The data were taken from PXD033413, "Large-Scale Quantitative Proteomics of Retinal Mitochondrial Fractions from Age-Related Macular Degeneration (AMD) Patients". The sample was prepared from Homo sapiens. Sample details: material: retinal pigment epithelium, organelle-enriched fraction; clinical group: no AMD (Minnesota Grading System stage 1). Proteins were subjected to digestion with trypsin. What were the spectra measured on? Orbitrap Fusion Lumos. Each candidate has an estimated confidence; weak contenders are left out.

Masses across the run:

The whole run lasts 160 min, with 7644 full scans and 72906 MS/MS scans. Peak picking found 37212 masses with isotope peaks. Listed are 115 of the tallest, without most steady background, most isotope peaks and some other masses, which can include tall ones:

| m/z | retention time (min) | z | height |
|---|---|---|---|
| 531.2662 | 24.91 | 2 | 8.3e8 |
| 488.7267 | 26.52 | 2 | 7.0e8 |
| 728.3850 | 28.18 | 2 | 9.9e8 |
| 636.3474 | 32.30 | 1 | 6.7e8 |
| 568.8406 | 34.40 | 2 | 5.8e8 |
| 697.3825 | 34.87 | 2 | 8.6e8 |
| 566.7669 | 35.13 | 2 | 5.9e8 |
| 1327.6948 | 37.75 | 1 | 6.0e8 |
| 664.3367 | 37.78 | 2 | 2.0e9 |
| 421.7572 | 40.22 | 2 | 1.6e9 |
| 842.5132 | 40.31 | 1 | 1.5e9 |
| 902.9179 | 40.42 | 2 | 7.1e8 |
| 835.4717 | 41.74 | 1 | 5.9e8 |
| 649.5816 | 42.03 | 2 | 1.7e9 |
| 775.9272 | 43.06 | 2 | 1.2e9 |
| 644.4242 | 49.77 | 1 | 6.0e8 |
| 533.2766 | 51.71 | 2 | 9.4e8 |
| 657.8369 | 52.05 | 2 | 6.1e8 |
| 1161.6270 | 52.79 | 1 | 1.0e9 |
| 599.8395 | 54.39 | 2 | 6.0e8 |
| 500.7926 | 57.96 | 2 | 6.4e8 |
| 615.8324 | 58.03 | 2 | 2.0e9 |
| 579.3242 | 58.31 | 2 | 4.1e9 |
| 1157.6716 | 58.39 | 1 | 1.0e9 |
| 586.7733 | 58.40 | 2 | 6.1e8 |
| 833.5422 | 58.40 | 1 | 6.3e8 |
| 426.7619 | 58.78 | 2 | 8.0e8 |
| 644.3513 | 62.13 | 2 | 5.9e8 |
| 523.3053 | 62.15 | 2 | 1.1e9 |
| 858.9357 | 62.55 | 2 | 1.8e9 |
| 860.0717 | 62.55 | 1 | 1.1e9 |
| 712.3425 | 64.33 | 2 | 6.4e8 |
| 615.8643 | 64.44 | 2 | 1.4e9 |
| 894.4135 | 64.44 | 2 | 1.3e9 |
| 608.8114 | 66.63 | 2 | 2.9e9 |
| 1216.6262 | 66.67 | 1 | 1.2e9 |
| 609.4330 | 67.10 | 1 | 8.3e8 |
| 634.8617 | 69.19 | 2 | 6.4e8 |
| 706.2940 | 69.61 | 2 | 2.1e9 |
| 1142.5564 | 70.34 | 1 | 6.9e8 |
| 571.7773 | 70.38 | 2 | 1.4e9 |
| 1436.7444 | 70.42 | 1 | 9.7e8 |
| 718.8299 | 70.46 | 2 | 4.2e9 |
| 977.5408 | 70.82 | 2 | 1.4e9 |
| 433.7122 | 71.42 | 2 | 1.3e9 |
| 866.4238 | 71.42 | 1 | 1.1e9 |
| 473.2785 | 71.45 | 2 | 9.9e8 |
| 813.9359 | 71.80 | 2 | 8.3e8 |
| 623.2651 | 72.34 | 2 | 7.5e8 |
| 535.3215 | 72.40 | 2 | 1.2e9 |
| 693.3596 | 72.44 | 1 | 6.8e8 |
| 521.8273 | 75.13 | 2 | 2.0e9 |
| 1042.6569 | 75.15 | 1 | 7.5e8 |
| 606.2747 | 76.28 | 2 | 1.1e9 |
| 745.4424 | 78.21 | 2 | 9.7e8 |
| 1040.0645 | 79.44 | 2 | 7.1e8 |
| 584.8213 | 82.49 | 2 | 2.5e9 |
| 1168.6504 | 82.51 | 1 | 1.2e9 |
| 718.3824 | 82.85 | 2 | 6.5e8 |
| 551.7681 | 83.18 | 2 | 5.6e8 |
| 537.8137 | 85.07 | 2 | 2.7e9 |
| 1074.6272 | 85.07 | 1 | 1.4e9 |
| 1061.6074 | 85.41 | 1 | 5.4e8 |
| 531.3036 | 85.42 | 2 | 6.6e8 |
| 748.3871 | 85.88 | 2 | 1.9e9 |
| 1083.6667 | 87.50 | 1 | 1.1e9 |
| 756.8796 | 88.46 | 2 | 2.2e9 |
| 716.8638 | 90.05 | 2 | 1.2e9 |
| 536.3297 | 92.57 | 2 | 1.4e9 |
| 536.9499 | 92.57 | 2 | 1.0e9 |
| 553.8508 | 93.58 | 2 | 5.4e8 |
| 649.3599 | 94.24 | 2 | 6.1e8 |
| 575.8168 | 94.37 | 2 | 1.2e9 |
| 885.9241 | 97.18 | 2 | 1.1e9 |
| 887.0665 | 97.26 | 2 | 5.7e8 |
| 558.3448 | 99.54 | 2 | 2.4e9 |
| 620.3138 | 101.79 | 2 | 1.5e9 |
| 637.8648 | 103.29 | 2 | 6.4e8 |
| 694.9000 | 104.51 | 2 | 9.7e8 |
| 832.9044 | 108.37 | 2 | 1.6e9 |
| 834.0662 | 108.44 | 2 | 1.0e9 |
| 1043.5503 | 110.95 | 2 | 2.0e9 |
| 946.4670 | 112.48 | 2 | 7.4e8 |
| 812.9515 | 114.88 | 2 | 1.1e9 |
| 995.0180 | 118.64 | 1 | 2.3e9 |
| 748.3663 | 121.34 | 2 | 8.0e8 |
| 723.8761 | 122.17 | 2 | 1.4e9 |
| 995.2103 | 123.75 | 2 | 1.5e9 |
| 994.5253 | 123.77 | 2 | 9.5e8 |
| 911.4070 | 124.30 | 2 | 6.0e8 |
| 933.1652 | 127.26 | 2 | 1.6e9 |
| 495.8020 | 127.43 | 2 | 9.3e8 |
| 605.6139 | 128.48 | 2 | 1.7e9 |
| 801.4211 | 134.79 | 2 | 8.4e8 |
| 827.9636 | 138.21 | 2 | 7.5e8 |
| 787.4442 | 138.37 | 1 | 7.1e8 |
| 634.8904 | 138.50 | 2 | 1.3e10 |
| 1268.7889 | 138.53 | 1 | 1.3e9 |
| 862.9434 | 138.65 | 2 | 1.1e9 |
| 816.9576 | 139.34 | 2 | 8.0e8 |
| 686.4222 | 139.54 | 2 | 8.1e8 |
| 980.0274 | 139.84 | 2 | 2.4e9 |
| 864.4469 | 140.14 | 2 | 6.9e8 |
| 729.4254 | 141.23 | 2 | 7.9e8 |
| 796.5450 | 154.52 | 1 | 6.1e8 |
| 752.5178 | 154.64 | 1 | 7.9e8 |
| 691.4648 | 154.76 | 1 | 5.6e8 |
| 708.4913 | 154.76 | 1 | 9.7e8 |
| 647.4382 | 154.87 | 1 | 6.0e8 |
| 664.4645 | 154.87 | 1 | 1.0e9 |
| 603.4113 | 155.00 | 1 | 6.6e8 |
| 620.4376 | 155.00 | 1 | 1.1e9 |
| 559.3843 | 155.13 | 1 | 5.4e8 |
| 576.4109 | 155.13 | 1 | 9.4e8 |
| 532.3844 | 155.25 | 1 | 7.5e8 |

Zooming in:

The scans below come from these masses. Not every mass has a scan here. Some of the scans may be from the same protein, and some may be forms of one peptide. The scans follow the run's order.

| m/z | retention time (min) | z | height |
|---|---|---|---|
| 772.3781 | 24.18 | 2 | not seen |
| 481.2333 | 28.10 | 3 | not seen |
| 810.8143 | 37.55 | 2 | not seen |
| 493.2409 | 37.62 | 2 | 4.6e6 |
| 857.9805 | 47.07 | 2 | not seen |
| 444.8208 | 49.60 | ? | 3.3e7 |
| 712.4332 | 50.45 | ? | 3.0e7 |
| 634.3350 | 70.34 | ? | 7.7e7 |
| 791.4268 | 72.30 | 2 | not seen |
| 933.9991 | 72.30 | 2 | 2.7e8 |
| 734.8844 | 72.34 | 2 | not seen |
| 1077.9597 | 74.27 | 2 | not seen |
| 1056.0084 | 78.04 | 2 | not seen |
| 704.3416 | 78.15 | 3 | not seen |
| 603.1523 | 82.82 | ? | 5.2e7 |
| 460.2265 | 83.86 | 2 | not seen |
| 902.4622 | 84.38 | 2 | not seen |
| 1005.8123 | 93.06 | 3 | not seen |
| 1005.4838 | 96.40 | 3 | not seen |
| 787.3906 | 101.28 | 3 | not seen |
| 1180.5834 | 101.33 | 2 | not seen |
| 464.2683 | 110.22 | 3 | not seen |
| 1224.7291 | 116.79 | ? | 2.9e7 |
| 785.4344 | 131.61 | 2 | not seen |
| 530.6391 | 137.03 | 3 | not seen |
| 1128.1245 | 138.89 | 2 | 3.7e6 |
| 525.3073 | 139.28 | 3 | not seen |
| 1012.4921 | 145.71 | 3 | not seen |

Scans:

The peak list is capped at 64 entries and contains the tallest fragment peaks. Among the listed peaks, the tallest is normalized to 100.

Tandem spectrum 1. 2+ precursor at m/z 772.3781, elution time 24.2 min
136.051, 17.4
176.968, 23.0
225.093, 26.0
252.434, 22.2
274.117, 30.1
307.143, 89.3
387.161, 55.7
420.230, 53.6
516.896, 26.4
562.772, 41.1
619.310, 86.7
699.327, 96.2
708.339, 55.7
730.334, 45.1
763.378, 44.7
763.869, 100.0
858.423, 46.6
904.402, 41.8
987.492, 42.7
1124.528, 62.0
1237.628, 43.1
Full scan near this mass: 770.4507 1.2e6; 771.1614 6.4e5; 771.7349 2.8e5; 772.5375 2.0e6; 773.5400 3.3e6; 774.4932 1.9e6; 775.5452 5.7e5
Fragment ions: 307.143 -> y(2); 387.161 -> b(3); 420.230 -> y(3); 562.772 -> b(9)(2+); 619.310 -> b(10)(2+); 699.327 -> b(11)(2+); 730.334 -> b(6); 763.378 -> p-18(2+); 763.869 -> p-17(2+); 858.423 -> b(7); 1124.528 -> b(9); 1237.628 -> b(10)
Leading candidate: RDDETIKEHLC(+57.02)K (confidence 0.99)

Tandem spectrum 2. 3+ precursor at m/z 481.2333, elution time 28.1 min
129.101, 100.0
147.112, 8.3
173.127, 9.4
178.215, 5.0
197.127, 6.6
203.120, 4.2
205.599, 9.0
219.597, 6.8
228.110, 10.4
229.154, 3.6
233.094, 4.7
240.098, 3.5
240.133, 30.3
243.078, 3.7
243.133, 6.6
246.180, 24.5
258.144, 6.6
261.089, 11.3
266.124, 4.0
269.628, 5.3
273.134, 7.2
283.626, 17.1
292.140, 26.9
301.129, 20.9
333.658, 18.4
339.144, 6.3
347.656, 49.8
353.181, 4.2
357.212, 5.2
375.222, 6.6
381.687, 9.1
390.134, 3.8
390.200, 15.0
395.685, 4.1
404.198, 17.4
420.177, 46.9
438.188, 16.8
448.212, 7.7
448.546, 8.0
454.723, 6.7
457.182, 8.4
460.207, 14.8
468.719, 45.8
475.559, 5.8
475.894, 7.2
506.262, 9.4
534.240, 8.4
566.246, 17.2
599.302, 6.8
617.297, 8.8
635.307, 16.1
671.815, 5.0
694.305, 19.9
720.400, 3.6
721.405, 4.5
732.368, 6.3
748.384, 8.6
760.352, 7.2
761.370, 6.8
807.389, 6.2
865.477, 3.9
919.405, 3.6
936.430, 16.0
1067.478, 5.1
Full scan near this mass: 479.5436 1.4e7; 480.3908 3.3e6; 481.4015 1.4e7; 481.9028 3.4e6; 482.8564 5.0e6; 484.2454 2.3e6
Fragment ions: 219.597 -> b(3)(2+); 229.154 -> y(2)-17; 233.094 -> internal-EM-28; 240.133 -> internal-EK-18; 243.078 -> internal-EM-18; 243.133 -> internal-IE; 246.180 -> y(2); 258.144 -> internal-EK; 261.089 -> internal-EM; 266.124 -> internal-HQ; 273.134 -> a(2); 283.626 -> b(4)(2+); 301.129 -> b(2); 339.144 -> b(5)-17(2+); 347.656 -> b(5)(2+); 357.212 -> y(3)-18; 375.222 -> y(3); 390.134 -> internal-EME; 395.685 -> b(6)-17(2+); 404.198 -> b(6)(2+); 420.177 -> b(3)-18; 438.188 -> b(3); 460.207 -> b(7)-17(2+); 468.719 -> b(7)(2+); 475.559 -> p-17(3+); 475.894 -> p-17(3+) isotope; 506.262 -> y(4); 534.240 -> b(8)(2+); 566.246 -> b(4); 617.297 -> y(5)-18; 635.307 -> y(5); 694.305 -> b(5); 748.384 -> y(6); 807.389 -> b(6); 919.405 -> b(7)-17; 936.430 -> b(7); 1067.478 -> b(8)
Leading candidate: HYHQQIEMEKV (confidence 0.99)

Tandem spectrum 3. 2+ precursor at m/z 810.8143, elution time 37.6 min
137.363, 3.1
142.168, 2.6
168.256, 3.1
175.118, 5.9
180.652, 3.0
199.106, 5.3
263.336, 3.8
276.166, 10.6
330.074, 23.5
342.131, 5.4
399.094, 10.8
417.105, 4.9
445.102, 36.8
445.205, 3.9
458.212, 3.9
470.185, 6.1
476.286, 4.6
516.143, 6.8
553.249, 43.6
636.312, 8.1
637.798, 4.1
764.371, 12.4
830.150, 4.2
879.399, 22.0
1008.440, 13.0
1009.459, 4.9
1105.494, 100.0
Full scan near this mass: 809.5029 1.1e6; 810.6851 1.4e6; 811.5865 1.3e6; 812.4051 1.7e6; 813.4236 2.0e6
Fragment ions: 175.118 -> y(1); 276.166 -> y(2); 330.074 -> b(3); 342.131 -> internal-PED; 417.105 -> a(4); 445.102 -> b(4); 470.185 -> internal-PEDQ; 476.286 -> y(4); 516.143 -> b(5); 553.249 -> y(9)(2+); 636.312 -> y(5); 764.371 -> y(6); 879.399 -> y(7); 1008.440 -> y(8); 1105.494 -> y(9)
Leading candidate: C(+39.99)DADAPEDQC(+57.02)TVTR (confidence 0.70); else anything else (confidence 0.30)

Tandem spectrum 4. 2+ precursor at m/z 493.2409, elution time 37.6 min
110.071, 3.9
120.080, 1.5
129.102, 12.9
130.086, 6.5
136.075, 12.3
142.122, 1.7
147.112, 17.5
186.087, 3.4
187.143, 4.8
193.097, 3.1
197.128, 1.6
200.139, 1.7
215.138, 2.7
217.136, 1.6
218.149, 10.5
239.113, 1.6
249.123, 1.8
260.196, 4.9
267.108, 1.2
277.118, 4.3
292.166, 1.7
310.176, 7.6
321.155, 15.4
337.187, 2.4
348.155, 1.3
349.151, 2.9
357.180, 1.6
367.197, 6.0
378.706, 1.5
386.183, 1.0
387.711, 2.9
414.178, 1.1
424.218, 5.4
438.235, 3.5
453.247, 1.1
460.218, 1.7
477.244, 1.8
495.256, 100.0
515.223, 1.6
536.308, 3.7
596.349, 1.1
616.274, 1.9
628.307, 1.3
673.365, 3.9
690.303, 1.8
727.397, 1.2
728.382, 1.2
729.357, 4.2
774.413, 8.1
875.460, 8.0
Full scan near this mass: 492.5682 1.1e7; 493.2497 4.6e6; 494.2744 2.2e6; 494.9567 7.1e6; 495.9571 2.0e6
Fragment ions: 129.102 -> y(1)-18; 130.086 -> y(1)-17; 147.112 -> y(1); 321.155 -> y(6)-18(2+); 337.187 -> internal-APPA; 424.218 -> b(5); 477.244 -> b(6)-18; 495.256 -> b(6)
Leading candidate: TGAPPAPSC(+57.02)K (confidence 0.35); else TFPASGGGYK with an M+1 precursor (confidence 0.30); else anything else (confidence 0.35)
Different peptides fit this precursor.

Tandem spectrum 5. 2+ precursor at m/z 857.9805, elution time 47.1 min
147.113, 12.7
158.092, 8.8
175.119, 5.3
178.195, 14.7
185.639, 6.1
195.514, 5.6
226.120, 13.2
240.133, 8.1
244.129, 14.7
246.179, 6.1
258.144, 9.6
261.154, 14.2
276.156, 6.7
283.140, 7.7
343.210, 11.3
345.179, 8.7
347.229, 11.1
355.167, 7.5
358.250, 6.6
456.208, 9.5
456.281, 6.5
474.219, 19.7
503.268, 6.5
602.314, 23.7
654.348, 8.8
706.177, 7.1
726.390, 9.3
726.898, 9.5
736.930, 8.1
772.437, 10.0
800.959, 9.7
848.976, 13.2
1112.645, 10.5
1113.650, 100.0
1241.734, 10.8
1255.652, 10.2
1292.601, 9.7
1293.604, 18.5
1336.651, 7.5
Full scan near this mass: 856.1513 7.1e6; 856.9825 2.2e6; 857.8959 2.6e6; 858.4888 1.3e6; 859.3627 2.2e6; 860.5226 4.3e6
Fragment ions: 147.113 -> y(1); 226.120 -> b(2)-18; 240.133 -> internal-EK-18; 244.129 -> b(2); 246.179 -> y(2); 258.144 -> internal-EK; 345.179 -> b(3); 347.229 -> y(3); 456.208 -> b(4)-18; 456.281 -> internal-QLLT; 474.219 -> b(4); 602.314 -> b(5); 654.348 -> internal-PDTVQL; 726.390 -> b(13)-18(2+); 726.898 -> b(13)-18(2+) isotope; 848.976 -> p-18(2+); 1113.650 -> y(10); 1241.734 -> y(11); 1255.652 -> b(11)
Leading candidate: DKTEKPDTVQLLTVK (confidence 0.99)

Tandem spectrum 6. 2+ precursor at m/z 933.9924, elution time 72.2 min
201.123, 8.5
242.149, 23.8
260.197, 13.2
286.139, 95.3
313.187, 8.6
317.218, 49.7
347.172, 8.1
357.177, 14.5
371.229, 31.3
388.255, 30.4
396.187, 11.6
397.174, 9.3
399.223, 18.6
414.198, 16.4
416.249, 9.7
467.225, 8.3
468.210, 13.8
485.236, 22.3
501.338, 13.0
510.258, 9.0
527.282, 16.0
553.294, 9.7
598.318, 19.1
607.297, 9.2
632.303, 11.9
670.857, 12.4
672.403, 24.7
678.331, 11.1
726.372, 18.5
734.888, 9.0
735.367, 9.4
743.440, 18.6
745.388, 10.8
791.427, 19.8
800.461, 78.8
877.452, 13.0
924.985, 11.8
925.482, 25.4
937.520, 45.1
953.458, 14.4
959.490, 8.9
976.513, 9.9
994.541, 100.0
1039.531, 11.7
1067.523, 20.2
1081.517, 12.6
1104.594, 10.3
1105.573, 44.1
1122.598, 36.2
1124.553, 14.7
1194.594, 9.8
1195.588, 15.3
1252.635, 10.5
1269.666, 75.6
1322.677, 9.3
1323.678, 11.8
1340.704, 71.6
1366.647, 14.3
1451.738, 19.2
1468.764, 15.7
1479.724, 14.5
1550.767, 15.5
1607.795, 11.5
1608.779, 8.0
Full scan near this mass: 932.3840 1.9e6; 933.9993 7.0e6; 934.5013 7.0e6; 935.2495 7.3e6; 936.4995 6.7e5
Fragment ions: 242.149 -> internal-LQ; 260.197 -> y(2); 286.139 -> b(3); 313.187 -> internal-LQA; 317.218 -> y(3); 347.172 -> internal-QAF; 357.177 -> internal-DLQ; 371.229 -> y(4)-17; 388.255 -> y(4); 399.223 -> b(4); 414.198 -> internal-GDLQ; 501.338 -> y(5); 510.258 -> b(5)-17; 527.282 -> b(5); 553.294 -> y(12)-17(2+); 598.318 -> b(6); 670.857 -> y(14)(2+); 672.403 -> y(7); 726.372 -> y(15)-17(2+); 734.888 -> y(15)(2+); 743.440 -> y(8); 745.388 -> b(7); 791.427 -> y(16)(2+); 800.461 -> y(9); 877.452 -> y(18)(2+); 924.985 -> p-18(2+); 925.482 -> p-17(2+); 937.520 -> y(10); 994.541 -> y(11); 1039.531 -> a(10); 1067.523 -> b(10); 1105.573 -> y(12)-17; 1122.598 -> y(12); 1124.553 -> b(11); 1195.588 -> b(12); 1252.635 -> y(13)-17; 1269.666 -> y(13); 1323.678 -> y(14)-17; 1340.704 -> y(14); 1366.647 -> b(14); 1451.738 -> y(15)-17; 1468.764 -> y(15); 1479.724 -> b(15); 1550.767 -> b(16); 1607.795 -> b(17)
Leading candidate: IGDLQAFQGHGAGNLAGLK (confidence 0.99)

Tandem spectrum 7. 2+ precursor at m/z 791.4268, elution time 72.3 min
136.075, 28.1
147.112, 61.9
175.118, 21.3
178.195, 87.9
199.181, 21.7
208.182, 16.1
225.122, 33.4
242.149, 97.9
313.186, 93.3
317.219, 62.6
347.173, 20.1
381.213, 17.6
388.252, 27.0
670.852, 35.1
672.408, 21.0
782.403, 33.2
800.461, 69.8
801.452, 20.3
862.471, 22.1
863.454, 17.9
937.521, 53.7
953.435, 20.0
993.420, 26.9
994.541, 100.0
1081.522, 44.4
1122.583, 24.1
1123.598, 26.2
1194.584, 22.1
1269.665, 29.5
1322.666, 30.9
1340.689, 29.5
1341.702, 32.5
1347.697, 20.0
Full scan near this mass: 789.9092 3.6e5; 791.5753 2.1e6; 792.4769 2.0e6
Relative to scan 6, this peptide measures about 285.13 Da lighter. Recurring here: that scan's y(7), y(9), y(10), y(11), y(12), y(13), y(14) and y(14)(2+). Moved by the same mass: that scan's b(5) to 242.149 (b(2) here), b(6) to 313.186 (b(3) here), b(10) to 782.403 (b(7) here), b(14) to 1081.522 (b(11) here), b(15) to 1194.584 (b(12) here).
Fragment ions: 147.112 -> y(1); 225.122 -> b(2)-17; 242.149 -> b(2); 313.186 -> b(3); 317.219 -> y(3); 347.173 -> internal-QAF; 388.252 -> y(4); 670.852 -> y(14)(2+); 672.408 -> y(7); 782.403 -> b(7); 800.461 -> y(9); 937.521 -> y(10); 994.541 -> y(11); 1081.522 -> b(11); 1122.583 -> y(12); 1194.584 -> b(12); 1269.665 -> y(13); 1322.666 -> b(14); 1340.689 -> y(14); 1341.702 -> y(14) isotope
Leading candidate: LQAFQGHGAGNLAGLK (confidence 0.99)

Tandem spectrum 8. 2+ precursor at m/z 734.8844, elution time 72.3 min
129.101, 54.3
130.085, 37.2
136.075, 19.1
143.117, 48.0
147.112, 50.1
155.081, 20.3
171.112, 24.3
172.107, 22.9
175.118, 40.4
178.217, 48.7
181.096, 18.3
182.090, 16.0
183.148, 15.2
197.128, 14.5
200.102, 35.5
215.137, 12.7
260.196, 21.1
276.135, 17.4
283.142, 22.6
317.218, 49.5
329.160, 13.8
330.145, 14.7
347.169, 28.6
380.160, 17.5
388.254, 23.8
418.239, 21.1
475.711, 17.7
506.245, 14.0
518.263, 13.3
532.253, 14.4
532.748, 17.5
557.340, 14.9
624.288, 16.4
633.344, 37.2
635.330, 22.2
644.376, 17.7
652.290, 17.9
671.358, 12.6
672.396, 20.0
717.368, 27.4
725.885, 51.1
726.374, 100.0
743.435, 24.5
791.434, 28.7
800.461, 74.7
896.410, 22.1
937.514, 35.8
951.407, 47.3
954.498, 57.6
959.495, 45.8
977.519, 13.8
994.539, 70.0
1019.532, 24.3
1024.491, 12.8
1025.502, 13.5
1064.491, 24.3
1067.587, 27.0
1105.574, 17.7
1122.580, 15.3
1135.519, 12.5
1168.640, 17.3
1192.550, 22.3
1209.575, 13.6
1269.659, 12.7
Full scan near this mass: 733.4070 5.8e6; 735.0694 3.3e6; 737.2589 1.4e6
Against scan 7, this peptide measures about 113.08 Da lighter. Recurring here: that scan's y(3), y(4), y(7), y(9), y(10), y(11), y(12) and y(13). Shifted by that mass: scan 7's b(3) to 200.102 (b(2) here), b(14) to 1209.575 (b(13) here).
Fragment ions: 129.101 -> y(1)-18; 130.085 -> y(1)-17; 143.117 -> internal-GL-28; 147.112 -> y(1); 171.112 -> internal-GL; 172.107 -> a(2); 182.090 -> b(2)-18; 200.102 -> b(2); 260.196 -> y(2); 276.135 -> internal-FQ; 317.218 -> y(3); 329.160 -> b(3)-18; 330.145 -> b(3)-17; 347.169 -> b(3); 388.254 -> y(4); 475.711 -> b(10)-18(2+); 532.253 -> b(5); 532.748 -> b(11)-17(2+); 635.330 -> y(13)(2+); 652.290 -> b(6)-17; 672.396 -> y(7); 725.885 -> p-18(2+); 726.374 -> p-17(2+); 743.435 -> y(8); 800.461 -> y(9); 937.514 -> y(10); 951.407 -> b(10)-17; 977.519 -> y(11)-17; 994.539 -> y(11); 1064.491 -> b(11)-17; 1105.574 -> y(12)-17; 1122.580 -> y(12); 1135.519 -> b(12)-17; 1192.550 -> b(13)-17; 1209.575 -> b(13); 1269.659 -> y(13)
Leading candidate: QAFQGHGAGNLAGLK (confidence 0.99)

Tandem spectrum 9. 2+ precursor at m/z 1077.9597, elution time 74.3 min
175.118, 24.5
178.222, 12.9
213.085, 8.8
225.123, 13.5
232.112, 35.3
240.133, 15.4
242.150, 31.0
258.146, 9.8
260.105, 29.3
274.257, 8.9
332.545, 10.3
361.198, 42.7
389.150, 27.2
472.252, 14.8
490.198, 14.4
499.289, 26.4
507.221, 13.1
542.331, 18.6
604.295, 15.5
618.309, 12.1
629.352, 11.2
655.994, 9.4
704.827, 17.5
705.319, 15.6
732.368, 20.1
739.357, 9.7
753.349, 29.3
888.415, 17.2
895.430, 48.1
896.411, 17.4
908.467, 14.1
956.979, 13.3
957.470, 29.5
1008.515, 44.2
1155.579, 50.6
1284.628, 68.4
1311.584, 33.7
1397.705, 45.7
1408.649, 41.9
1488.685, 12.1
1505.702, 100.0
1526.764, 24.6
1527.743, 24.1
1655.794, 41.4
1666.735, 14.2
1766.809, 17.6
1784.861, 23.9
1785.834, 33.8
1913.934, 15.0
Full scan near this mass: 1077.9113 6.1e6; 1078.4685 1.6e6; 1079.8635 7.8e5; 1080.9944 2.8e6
Fragment ions: 175.118 -> y(1); 232.112 -> a(2); 260.105 -> b(2); 361.198 -> y(2); 389.150 -> b(3); 490.198 -> b(4); 604.295 -> y(4); 704.827 -> y(10)(2+); 753.349 -> y(11)(2+); 888.415 -> y(6); 1311.584 -> y(9); 1408.649 -> y(10); 1488.685 -> y(11)-17; 1505.702 -> y(11); 1766.809 -> y(13)
Leading candidate: C(+57.02)VETC(+57.02)PPPYYHFQDWR (confidence 0.99)

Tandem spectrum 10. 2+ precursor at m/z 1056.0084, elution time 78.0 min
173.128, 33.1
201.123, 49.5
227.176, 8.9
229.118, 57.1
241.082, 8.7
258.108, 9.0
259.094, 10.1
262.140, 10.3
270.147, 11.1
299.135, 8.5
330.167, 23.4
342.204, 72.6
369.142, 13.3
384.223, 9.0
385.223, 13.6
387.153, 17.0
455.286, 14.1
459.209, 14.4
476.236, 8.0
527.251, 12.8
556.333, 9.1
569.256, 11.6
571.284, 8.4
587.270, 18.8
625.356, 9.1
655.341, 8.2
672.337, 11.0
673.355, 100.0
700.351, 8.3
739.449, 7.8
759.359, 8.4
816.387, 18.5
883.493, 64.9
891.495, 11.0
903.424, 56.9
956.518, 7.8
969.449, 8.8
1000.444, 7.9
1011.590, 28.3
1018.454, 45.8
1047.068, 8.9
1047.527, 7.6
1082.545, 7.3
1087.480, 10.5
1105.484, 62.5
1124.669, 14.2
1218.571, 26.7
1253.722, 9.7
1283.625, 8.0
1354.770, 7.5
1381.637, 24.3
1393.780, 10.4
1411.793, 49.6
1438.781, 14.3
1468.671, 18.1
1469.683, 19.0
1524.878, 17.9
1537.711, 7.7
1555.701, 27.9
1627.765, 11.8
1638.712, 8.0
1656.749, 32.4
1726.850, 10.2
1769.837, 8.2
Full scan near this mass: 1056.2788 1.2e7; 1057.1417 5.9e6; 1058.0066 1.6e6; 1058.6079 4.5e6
Fragment ions: 201.123 -> a(2); 227.176 -> internal-LL; 229.118 -> b(2); 342.204 -> b(3); 385.223 -> y(3); 455.286 -> b(4); 556.333 -> b(5); 571.284 -> y(5); 625.356 -> b(6)-18; 672.337 -> y(6); 816.387 -> y(8); 903.424 -> y(9); 1000.444 -> y(10)-18; 1018.454 -> y(10); 1087.480 -> y(11)-18; 1105.484 -> y(11); 1218.571 -> y(12); 1381.637 -> y(13); 1468.671 -> y(14); 1469.683 -> y(14) isotope; 1555.701 -> y(15); 1656.749 -> y(16); 1769.837 -> y(17)
Leading candidate: DLLLTSSYLSDSGSTGEHTK (confidence 0.99)
Another precursor seems to contribute: SIEEQLGTEIKPIPSNIDK, charge 2, m/z 1056.06; its peaks: 262.140 -> y(2); 330.167 -> b(3); 459.209 -> b(4); 587.270 -> b(5); 673.355 -> y(6); 883.493 -> y(8); 1011.590 -> y(9); 1253.722 -> y(11); 1354.770 -> y(12); 1411.793 -> y(13); 1524.878 -> y(14)

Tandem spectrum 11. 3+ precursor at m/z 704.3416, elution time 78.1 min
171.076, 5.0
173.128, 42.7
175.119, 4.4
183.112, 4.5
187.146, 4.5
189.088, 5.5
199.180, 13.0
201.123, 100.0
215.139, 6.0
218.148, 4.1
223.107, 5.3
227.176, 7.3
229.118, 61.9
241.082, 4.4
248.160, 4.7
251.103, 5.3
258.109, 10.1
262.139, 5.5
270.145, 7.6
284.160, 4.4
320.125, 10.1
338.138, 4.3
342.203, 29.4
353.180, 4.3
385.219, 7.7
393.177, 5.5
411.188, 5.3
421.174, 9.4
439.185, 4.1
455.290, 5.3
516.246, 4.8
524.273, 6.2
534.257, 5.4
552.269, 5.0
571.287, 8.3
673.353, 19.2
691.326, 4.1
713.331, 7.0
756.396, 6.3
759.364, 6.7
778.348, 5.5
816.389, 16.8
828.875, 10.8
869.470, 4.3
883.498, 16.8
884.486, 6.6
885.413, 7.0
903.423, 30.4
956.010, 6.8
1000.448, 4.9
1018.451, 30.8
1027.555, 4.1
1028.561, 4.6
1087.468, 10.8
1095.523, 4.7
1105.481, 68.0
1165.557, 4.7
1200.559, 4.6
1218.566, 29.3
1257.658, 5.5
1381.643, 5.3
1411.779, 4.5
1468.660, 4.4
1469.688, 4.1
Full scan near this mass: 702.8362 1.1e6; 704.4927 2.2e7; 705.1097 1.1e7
The same neutral mass as scan 10, in a different charge state and at about the same time. Recurring here: that scan's y(5), y(8), y(9), y(10), y(11), y(12), y(13) and y(14).
Fragment ions: 171.076 -> internal-TS-18; 187.146 -> internal-LT-28; 189.088 -> internal-TS; 199.180 -> internal-LL-28; 201.123 -> a(2); 215.139 -> internal-LT; 223.107 -> internal-SY-28; 227.176 -> internal-LL; 229.118 -> b(2); 248.160 -> y(2); 251.103 -> internal-SY; 320.125 -> internal-SSY-18; 338.138 -> internal-SSY; 342.203 -> b(3); 385.219 -> y(3); 439.185 -> internal-TSSY; 455.290 -> b(4); 571.287 -> y(5); 691.326 -> y(13)(2+); 759.364 -> y(7); 778.348 -> y(15)(2+); 816.389 -> y(8); 828.875 -> y(16)(2+); 885.413 -> y(17)(2+); 903.423 -> y(9); 1000.448 -> y(10)-18; 1018.451 -> y(10); 1087.468 -> y(11)-18; 1105.481 -> y(11); 1200.559 -> y(12)-18; 1218.566 -> y(12); 1381.643 -> y(13); 1468.660 -> y(14)
Leading candidate: DLLLTSSYLSDSGSTGEHTK (confidence 0.99)

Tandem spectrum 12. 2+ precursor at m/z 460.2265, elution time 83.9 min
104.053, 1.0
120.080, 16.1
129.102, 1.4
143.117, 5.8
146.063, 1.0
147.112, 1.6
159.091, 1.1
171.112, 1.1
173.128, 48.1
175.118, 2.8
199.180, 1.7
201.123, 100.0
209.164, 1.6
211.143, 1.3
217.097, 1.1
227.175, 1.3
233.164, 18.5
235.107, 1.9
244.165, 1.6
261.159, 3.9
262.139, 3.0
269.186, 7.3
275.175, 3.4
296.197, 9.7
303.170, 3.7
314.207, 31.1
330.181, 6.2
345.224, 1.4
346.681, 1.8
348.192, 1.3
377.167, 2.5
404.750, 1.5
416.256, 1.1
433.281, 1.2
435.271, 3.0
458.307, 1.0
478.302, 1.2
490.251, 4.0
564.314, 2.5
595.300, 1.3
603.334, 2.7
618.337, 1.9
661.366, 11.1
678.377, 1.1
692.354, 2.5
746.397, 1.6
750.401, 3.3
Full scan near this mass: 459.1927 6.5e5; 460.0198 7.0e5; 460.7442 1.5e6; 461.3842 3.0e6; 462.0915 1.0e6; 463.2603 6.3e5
Fragment ions: 104.053 -> imm(M); 146.063 -> a(1); 175.118 -> y(1); 345.224 -> y(3); 458.307 -> y(4); 618.337 -> y(5); 746.397 -> y(6)
Leading candidate: (+42.01)-MQC(+57.02)LGIR (confidence 0.90)
Another precursor seems to contribute: GLFIIDDK, charge 2, m/z 460.76; its peaks: 147.112 -> y(1); 171.112 -> b(2); 262.139 -> y(2); 377.167 -> y(3); 490.251 -> y(4); 603.334 -> y(5); 750.401 -> y(6)

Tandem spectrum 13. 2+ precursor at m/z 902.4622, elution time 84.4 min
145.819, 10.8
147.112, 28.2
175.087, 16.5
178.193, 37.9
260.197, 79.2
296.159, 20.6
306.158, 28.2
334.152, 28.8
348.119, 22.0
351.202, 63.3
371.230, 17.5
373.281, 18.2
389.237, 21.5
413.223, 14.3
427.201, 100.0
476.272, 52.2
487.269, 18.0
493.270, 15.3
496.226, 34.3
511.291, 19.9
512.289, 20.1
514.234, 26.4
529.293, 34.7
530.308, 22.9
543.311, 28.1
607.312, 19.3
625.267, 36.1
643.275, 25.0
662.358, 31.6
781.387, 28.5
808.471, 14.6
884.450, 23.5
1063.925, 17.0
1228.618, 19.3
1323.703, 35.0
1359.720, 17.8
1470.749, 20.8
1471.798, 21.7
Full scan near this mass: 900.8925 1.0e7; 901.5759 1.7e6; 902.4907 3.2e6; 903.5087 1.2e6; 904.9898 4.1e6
Fragment ions: 147.112 -> y(1); 306.158 -> a(2); 334.152 -> b(2); 371.230 -> y(3)-18; 389.237 -> y(3); 543.311 -> y(5); 662.358 -> y(12)(2+); 808.471 -> y(7); 1323.703 -> y(12); 1470.749 -> y(13)
Leading candidate: FWFPAEAFHKPGLEK (confidence 0.80); else anything else (confidence 0.20)

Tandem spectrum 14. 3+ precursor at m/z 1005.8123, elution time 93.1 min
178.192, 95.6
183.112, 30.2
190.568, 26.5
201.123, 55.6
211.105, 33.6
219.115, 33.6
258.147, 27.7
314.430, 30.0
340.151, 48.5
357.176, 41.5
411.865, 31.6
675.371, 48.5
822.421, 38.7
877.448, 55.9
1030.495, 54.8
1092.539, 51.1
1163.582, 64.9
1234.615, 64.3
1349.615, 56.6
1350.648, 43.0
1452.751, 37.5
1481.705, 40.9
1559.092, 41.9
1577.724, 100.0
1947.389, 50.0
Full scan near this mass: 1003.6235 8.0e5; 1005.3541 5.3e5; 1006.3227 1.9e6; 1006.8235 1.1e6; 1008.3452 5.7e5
Fragment ions: 201.123 -> a(2); 211.105 -> b(2)-18; 258.147 -> y(2)-18; 340.151 -> b(3)-18; 357.176 -> internal-ELN; 675.371 -> y(7); 877.448 -> y(9); 1030.495 -> y(21)(2+); 1092.539 -> y(12); 1163.582 -> y(13); 1234.615 -> y(14); 1577.724 -> y(17)
Leading candidate: EVELNELEPEKQPMN(+0.98)AASGAAMSLAGAEK (confidence 0.80); else anything else (confidence 0.20)

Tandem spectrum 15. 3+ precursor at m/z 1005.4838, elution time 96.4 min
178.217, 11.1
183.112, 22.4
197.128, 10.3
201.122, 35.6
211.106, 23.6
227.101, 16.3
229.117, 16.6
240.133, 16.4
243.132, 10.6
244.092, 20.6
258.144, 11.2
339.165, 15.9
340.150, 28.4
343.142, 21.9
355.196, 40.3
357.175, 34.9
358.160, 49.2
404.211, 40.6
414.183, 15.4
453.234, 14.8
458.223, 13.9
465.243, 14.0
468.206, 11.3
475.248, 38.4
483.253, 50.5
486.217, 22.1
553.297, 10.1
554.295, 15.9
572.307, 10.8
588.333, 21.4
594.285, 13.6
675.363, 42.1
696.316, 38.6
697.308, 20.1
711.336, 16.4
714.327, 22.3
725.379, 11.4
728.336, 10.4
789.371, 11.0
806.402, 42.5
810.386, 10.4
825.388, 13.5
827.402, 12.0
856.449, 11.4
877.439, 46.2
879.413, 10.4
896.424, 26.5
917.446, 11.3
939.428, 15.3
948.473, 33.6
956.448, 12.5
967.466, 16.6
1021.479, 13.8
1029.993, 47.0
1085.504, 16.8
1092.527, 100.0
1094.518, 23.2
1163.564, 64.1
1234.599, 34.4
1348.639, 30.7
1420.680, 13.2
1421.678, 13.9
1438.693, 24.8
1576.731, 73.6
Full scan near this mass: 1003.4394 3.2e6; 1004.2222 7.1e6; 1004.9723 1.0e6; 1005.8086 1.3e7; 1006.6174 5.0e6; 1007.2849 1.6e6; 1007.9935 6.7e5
Fragment ions: 201.122 -> a(2); 211.106 -> b(2)-18; 227.101 -> internal-EP; 229.117 -> b(2); 243.132 -> internal-EL; 244.092 -> internal-NE; 258.144 -> y(2)-18; 339.165 -> internal-ELN-18; 340.150 -> b(3)-18; 343.142 -> internal-PMN; 355.196 -> internal-PEK; 357.175 -> internal-ELN; 358.160 -> b(3); 404.211 -> y(4); 453.234 -> b(4)-18; 458.223 -> y(5)-17; 475.248 -> y(5); 483.253 -> internal-PEKQ; 486.217 -> internal-ELNE; 588.333 -> y(6); 675.363 -> y(7); 696.316 -> b(6)-18; 697.308 -> b(6)-17; 711.336 -> b(12)-17(2+); 714.327 -> b(6); 789.371 -> y(8)-17; 806.402 -> y(8); 810.386 -> b(7)-17; 825.388 -> b(14)-17(2+); 827.402 -> b(7); 877.439 -> y(9); 939.428 -> b(8)-17; 948.473 -> y(10); 956.448 -> b(8); 1021.479 -> y(21)-17(2+); 1029.993 -> y(21)(2+); 1085.504 -> y(22)-18(2+); 1092.527 -> y(12); 1094.518 -> y(22)(2+); 1163.564 -> y(13); 1234.599 -> y(14); 1348.639 -> y(15); 1420.680 -> b(12)-18; 1421.678 -> b(12)-17; 1438.693 -> b(12); 1576.731 -> y(17)
Leading candidate: EVELNELEPEKQPMNAASGAAMSLAGAEK (confidence 0.99)

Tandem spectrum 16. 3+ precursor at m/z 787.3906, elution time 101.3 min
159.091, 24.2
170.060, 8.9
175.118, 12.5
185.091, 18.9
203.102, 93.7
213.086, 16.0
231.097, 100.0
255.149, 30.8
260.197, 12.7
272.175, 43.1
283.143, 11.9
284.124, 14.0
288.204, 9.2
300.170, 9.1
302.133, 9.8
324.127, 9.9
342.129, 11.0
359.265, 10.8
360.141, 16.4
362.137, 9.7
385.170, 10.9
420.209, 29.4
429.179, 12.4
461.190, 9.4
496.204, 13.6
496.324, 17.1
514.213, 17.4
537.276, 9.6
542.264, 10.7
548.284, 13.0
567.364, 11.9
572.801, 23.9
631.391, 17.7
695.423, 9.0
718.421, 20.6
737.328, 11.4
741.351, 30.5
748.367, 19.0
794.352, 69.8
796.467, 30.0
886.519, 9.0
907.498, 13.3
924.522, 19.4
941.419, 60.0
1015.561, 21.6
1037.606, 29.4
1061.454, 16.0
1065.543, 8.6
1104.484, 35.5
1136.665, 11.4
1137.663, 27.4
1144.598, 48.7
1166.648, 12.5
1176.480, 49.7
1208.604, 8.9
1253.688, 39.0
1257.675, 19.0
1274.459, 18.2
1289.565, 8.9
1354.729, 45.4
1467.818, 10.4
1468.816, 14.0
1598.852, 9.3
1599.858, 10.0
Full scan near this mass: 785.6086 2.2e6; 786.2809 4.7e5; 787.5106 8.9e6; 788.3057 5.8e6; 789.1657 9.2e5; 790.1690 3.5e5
Fragment ions: 203.102 -> a(2); 213.086 -> b(2)-18; 231.097 -> b(2); 260.197 -> y(2); 284.124 -> internal-ETA-18; 302.133 -> internal-ETA; 342.129 -> b(3)-18; 359.265 -> y(3); 360.141 -> b(3); 362.137 -> internal-TEM; 461.190 -> b(4); 496.324 -> y(4); 514.213 -> b(5)-18; 567.364 -> y(5); 695.423 -> y(6); 796.467 -> y(7); 907.498 -> y(8)-17; 924.522 -> y(8); 1037.606 -> y(9); 1065.543 -> y(19)(2+); 1166.648 -> y(10); 1253.688 -> y(11); 1354.729 -> y(12); 1467.818 -> y(13); 1468.816 -> y(13) isotope; 1598.852 -> y(14); 1599.858 -> y(14) isotope
Leading candidate: TEETATEMLTSELQTQAHVIK (confidence 0.99)

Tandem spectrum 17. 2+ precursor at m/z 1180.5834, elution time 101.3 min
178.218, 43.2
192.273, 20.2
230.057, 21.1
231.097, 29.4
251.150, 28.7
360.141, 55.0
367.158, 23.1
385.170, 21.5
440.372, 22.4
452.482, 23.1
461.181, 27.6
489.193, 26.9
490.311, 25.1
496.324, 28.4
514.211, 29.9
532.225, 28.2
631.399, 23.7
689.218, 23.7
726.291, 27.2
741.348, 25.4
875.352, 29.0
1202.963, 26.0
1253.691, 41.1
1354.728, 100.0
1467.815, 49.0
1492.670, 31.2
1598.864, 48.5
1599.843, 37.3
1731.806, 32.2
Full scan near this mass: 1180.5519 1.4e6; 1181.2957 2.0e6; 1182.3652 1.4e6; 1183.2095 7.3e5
The same neutral mass as scan 16, in a different charge state and at about the same time. Shared peaks include that scan's b(2), b(3), b(4), y(4), y(11), y(12), y(13) and y(14).
Fragment ions: 231.097 -> b(2); 360.141 -> b(3); 461.181 -> b(4); 496.324 -> y(4); 514.211 -> b(5)-18; 532.225 -> b(5); 875.352 -> b(8)-18; 1253.691 -> y(11); 1354.728 -> y(12); 1467.815 -> y(13); 1598.864 -> y(14)
Leading candidate: TEETATEMLTSELQTQAHVIK (confidence 0.90)

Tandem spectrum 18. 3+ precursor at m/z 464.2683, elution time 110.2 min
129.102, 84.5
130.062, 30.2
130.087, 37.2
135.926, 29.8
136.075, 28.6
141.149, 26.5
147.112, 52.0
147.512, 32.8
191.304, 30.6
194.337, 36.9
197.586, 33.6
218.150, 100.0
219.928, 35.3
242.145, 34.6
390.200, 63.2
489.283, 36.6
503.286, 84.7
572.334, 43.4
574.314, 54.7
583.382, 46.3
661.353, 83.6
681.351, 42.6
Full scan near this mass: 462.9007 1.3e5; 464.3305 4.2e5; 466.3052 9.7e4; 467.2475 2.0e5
Fragment ions: 129.102 -> y(1)-18; 130.087 -> y(1)-17; 147.112 -> y(1); 218.150 -> y(2); 390.200 -> y(4); 503.286 -> y(5); 574.314 -> y(6); 583.382 -> b(5); 661.353 -> y(7)
Leading candidate: IKLDLFSALGDAK (confidence 0.99)

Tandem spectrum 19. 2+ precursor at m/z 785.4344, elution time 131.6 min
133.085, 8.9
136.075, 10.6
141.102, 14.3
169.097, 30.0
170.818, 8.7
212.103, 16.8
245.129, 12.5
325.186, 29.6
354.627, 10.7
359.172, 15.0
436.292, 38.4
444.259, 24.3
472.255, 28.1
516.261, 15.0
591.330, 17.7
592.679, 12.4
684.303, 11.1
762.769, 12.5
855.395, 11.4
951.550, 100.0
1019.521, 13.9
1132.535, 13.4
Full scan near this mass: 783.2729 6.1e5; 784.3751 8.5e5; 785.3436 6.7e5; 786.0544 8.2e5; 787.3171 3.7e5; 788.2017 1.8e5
Fragment ions: 245.129 -> b(2); 325.186 -> internal-PNL; 359.172 -> b(3); 436.292 -> internal-PPLK; 444.259 -> a(4); 472.255 -> b(4); 516.261 -> y(5); 951.550 -> y(9)
Leading candidate: FPNLFPPLKPETVA (confidence 0.90)

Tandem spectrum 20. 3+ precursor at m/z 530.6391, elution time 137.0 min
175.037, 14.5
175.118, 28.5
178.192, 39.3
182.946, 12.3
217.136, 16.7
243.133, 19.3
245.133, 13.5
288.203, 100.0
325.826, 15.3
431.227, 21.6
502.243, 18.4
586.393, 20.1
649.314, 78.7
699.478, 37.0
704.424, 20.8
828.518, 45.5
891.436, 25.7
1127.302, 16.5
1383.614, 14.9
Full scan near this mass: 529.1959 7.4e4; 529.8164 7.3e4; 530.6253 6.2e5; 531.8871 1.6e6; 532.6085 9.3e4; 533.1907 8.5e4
Fragment ions: 243.133 -> internal-LE; 502.243 -> b(4); 586.393 -> y(5); 649.314 -> b(5); 699.478 -> y(6); 828.518 -> y(7); 891.436 -> b(7)
Leading candidate: M(+15.99)RPTFLEIVNLLK (confidence 0.90)

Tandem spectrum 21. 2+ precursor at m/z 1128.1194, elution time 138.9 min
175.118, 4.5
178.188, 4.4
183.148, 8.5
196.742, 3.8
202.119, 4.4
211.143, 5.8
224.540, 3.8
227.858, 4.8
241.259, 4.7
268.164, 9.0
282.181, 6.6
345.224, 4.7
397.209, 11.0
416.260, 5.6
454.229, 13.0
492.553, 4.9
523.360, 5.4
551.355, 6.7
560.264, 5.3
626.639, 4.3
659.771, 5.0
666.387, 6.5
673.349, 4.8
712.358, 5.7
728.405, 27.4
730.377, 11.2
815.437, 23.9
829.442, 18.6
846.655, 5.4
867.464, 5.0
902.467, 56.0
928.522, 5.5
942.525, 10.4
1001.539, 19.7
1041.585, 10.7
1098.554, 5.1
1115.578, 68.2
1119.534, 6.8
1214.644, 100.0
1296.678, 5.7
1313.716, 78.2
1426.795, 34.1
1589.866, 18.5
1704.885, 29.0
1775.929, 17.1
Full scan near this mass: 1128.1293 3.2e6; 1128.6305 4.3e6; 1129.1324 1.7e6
Fragment ions: 175.118 -> y(1); 183.148 -> internal-PL-28; 211.143 -> internal-PL; 268.164 -> internal-LGP; 282.181 -> internal-PLA; 345.224 -> y(3); 397.209 -> internal-PLAD; 416.260 -> y(4); 523.360 -> a(6); 551.355 -> b(6); 666.387 -> b(7); 728.405 -> y(7); 815.437 -> y(8); 829.442 -> b(8); 902.467 -> y(9); 942.525 -> b(9); 1001.539 -> y(10); 1041.585 -> b(10); 1098.554 -> y(11)-17; 1115.578 -> y(11); 1214.644 -> y(12); 1296.678 -> y(13)-17; 1313.716 -> y(13); 1426.795 -> y(14); 1589.866 -> y(15); 1704.885 -> y(16); 1775.929 -> y(17)
Leading candidate: VLGPLADYLVVNVSSPNTAGLR (confidence 0.99)

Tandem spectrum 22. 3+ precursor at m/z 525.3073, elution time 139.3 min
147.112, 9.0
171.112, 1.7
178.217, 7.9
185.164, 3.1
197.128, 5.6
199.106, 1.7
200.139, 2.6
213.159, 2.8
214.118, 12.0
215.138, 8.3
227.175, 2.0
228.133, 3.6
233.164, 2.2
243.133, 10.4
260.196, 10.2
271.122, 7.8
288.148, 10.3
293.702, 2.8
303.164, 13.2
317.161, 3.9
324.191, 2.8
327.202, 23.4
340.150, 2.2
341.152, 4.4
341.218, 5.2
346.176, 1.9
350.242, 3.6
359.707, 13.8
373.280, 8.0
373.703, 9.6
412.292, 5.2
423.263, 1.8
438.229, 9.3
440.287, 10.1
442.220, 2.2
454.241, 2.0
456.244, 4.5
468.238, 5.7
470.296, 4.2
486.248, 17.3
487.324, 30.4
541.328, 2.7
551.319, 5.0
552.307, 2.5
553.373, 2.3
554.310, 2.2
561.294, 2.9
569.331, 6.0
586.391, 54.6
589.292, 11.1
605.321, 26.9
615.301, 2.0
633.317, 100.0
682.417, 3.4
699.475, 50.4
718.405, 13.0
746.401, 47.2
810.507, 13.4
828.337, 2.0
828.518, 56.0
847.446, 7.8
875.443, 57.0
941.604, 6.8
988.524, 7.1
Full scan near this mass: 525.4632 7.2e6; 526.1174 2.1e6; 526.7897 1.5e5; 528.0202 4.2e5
Compared with scan 20, the neutral mass is about 16.00 Da lighter. The peaks in common include scan 20's y(5), y(6) and y(7). Moved by the same mass: scan 20's b(4) to 486.248, b(5) to 633.317, b(7) to 875.443.
Fragment ions: 147.112 -> y(1); 171.112 -> internal-PT-28; 185.164 -> internal-IV-28; 199.106 -> internal-PT; 200.139 -> internal-NL-28; 213.159 -> internal-IV; 214.118 -> internal-VN; 215.138 -> internal-LE-28; 227.175 -> internal-LL; 228.133 -> internal-NL; 243.133 -> internal-LE; 260.196 -> y(2); 271.122 -> b(2)-17; 288.148 -> b(2); 293.702 -> y(5)(2+); 317.161 -> b(5)(2+); 327.202 -> internal-IVN; 341.218 -> internal-NLL; 346.176 -> internal-PTF; 350.242 -> y(6)(2+); 373.280 -> y(3); 373.703 -> b(6)(2+); 438.229 -> b(7)(2+); 440.287 -> internal-IVNL; 456.244 -> internal-EIVN; 468.238 -> b(4)-18; 470.296 -> y(4)-17; 486.248 -> b(4); 487.324 -> y(4); 586.391 -> y(5); 605.321 -> a(5); 615.301 -> b(5)-18; 633.317 -> b(5); 699.475 -> y(6); 718.405 -> a(6); 746.401 -> b(6); 810.507 -> y(7)-18; 828.518 -> y(7); 847.446 -> a(7); 875.443 -> b(7); 941.604 -> y(8); 988.524 -> b(8)
Leading candidate: MRPTFLEIVNLLK (confidence 0.99)

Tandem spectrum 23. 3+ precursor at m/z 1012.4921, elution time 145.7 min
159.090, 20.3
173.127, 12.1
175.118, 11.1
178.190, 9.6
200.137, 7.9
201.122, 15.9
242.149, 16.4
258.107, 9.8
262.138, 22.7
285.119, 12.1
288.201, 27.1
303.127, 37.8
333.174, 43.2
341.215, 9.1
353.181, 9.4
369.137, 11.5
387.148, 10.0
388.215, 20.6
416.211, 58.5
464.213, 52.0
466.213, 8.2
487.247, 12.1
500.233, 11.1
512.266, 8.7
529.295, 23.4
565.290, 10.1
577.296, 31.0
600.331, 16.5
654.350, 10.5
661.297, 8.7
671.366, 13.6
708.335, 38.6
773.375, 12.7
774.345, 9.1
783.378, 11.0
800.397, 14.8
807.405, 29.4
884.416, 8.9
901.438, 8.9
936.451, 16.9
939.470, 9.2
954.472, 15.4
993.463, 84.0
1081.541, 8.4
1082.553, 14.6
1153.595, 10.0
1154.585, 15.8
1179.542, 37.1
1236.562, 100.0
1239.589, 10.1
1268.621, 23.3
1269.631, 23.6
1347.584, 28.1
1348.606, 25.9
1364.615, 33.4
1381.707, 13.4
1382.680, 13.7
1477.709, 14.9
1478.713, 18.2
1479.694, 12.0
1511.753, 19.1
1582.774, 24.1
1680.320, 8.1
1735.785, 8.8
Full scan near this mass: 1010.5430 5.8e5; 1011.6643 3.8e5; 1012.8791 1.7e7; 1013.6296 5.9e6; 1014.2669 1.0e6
Fragment ions: 159.090 -> imm(W); 173.127 -> internal-SL-28; 201.122 -> internal-SL; 242.149 -> internal-QL; 258.107 -> internal-EQ; 262.138 -> y(2); 285.119 -> b(3)-18; 303.127 -> b(3); 333.174 -> y(3); 341.215 -> internal-NLL; 369.137 -> internal-EEQ-18; 387.148 -> internal-EEQ; 388.215 -> a(4); 416.211 -> b(4); 464.213 -> y(4); 500.233 -> internal-LEEQ; 512.266 -> b(5)-17; 529.295 -> b(5); 577.296 -> y(5); 600.331 -> b(6); 671.366 -> b(7); 708.335 -> y(6); 783.378 -> b(8)-17; 807.405 -> y(7); 936.451 -> y(8); 954.472 -> b(10)-18; 993.463 -> y(9); 1154.585 -> b(12)-18; 1179.542 -> y(10); 1236.562 -> y(11); 1347.584 -> y(12)-17; 1364.615 -> y(12); 1477.709 -> y(13); 1478.713 -> y(13) isotope
Leading candidate: STNLLAAETASLEEQLQGWGEVMLMADK (confidence 0.99)

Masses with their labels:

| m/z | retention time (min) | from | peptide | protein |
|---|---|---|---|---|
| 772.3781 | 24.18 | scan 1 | RDDETIKEHLC(+57.02)K | LDAH |
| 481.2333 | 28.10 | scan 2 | HYHQQIEMEKV | SUSD5 |
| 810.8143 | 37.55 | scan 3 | C(+39.99)DADAPEDQC(+57.02)TVTR (uncertain) | LMBRD1, if the peptide is right |
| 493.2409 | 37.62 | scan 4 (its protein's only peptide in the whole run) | TGAPPAPSC(+57.02)K (only a guess) | REXO1, if the peptide is right (rests on one peptide) |
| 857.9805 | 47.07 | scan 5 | DKTEKPDTVQLLTVK | AKAP12 |
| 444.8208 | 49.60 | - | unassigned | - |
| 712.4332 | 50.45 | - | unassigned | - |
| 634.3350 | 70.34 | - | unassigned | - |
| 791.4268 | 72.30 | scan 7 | LQAFQGHGAGNLAGLK | SLC3A2 |
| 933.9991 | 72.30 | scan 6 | IGDLQAFQGHGAGNLAGLK | SLC3A2 |
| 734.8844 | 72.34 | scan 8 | QAFQGHGAGNLAGLK | SLC3A2 |
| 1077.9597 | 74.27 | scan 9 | C(+57.02)VETC(+57.02)PPPYYHFQDWR | INSR |
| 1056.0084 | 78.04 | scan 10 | DLLLTSSYLSDSGSTGEHTK | SLC3A2 |
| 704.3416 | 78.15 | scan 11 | DLLLTSSYLSDSGSTGEHTK | SLC3A2 |
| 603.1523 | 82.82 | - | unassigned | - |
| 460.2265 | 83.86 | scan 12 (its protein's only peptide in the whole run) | (+42.01)-MQC(+57.02)LGIR | PLCD1 (rests on one peptide) |
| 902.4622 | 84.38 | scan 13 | FWFPAEAFHKPGLEK (uncertain) | SUSD5, if the peptide is right |
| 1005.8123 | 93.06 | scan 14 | EVELNELEPEKQPMN(+0.98)AASGAAMSLAGAEK (uncertain) | SLC3A2, if the peptide is right |
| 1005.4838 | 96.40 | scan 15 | EVELNELEPEKQPMNAASGAAMSLAGAEK | SLC3A2 |
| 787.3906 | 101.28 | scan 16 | TEETATEMLTSELQTQAHVIK | AKAP12 |
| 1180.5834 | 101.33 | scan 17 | TEETATEMLTSELQTQAHVIK | AKAP12 |
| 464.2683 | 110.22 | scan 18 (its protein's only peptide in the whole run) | IKLDLFSALGDAK | MACO1 (rests on one peptide) |
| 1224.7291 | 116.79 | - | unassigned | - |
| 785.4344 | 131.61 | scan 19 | FPNLFPPLKPETVA | DHRS3 |
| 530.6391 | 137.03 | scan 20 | M(+15.99)RPTFLEIVNLLK | INSR |
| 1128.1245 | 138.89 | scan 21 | VLGPLADYLVVNVSSPNTAGLR | DHODH |
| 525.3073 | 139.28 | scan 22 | MRPTFLEIVNLLK | INSR |
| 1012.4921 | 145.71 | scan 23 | STNLLAAETASLEEQLQGWGEVMLMADK | ARL6IP1 |

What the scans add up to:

- Scans 5, 16 and 17: 2 peptides of A-kinase anchor protein 12 (AKAP12, Q02952). These scans cover residues 188-202 and 1564-1584 of its 1782 residues.
- Scans 6, 7, 8, 10, 11 and 15: 5 peptides of Amino acid transporter heavy chain SLC3A2 (SLC3A2, P08195). These scans cover residues 112-140, 227-245 and 397-416 of its 630 residues. Scan 14 may belong here too.
- Scans 9, 20 and 22: 2 peptides of Insulin receptor (INSR, P06213). These scans cover residues 264-279 and 1279-1291 of its 1382 residues.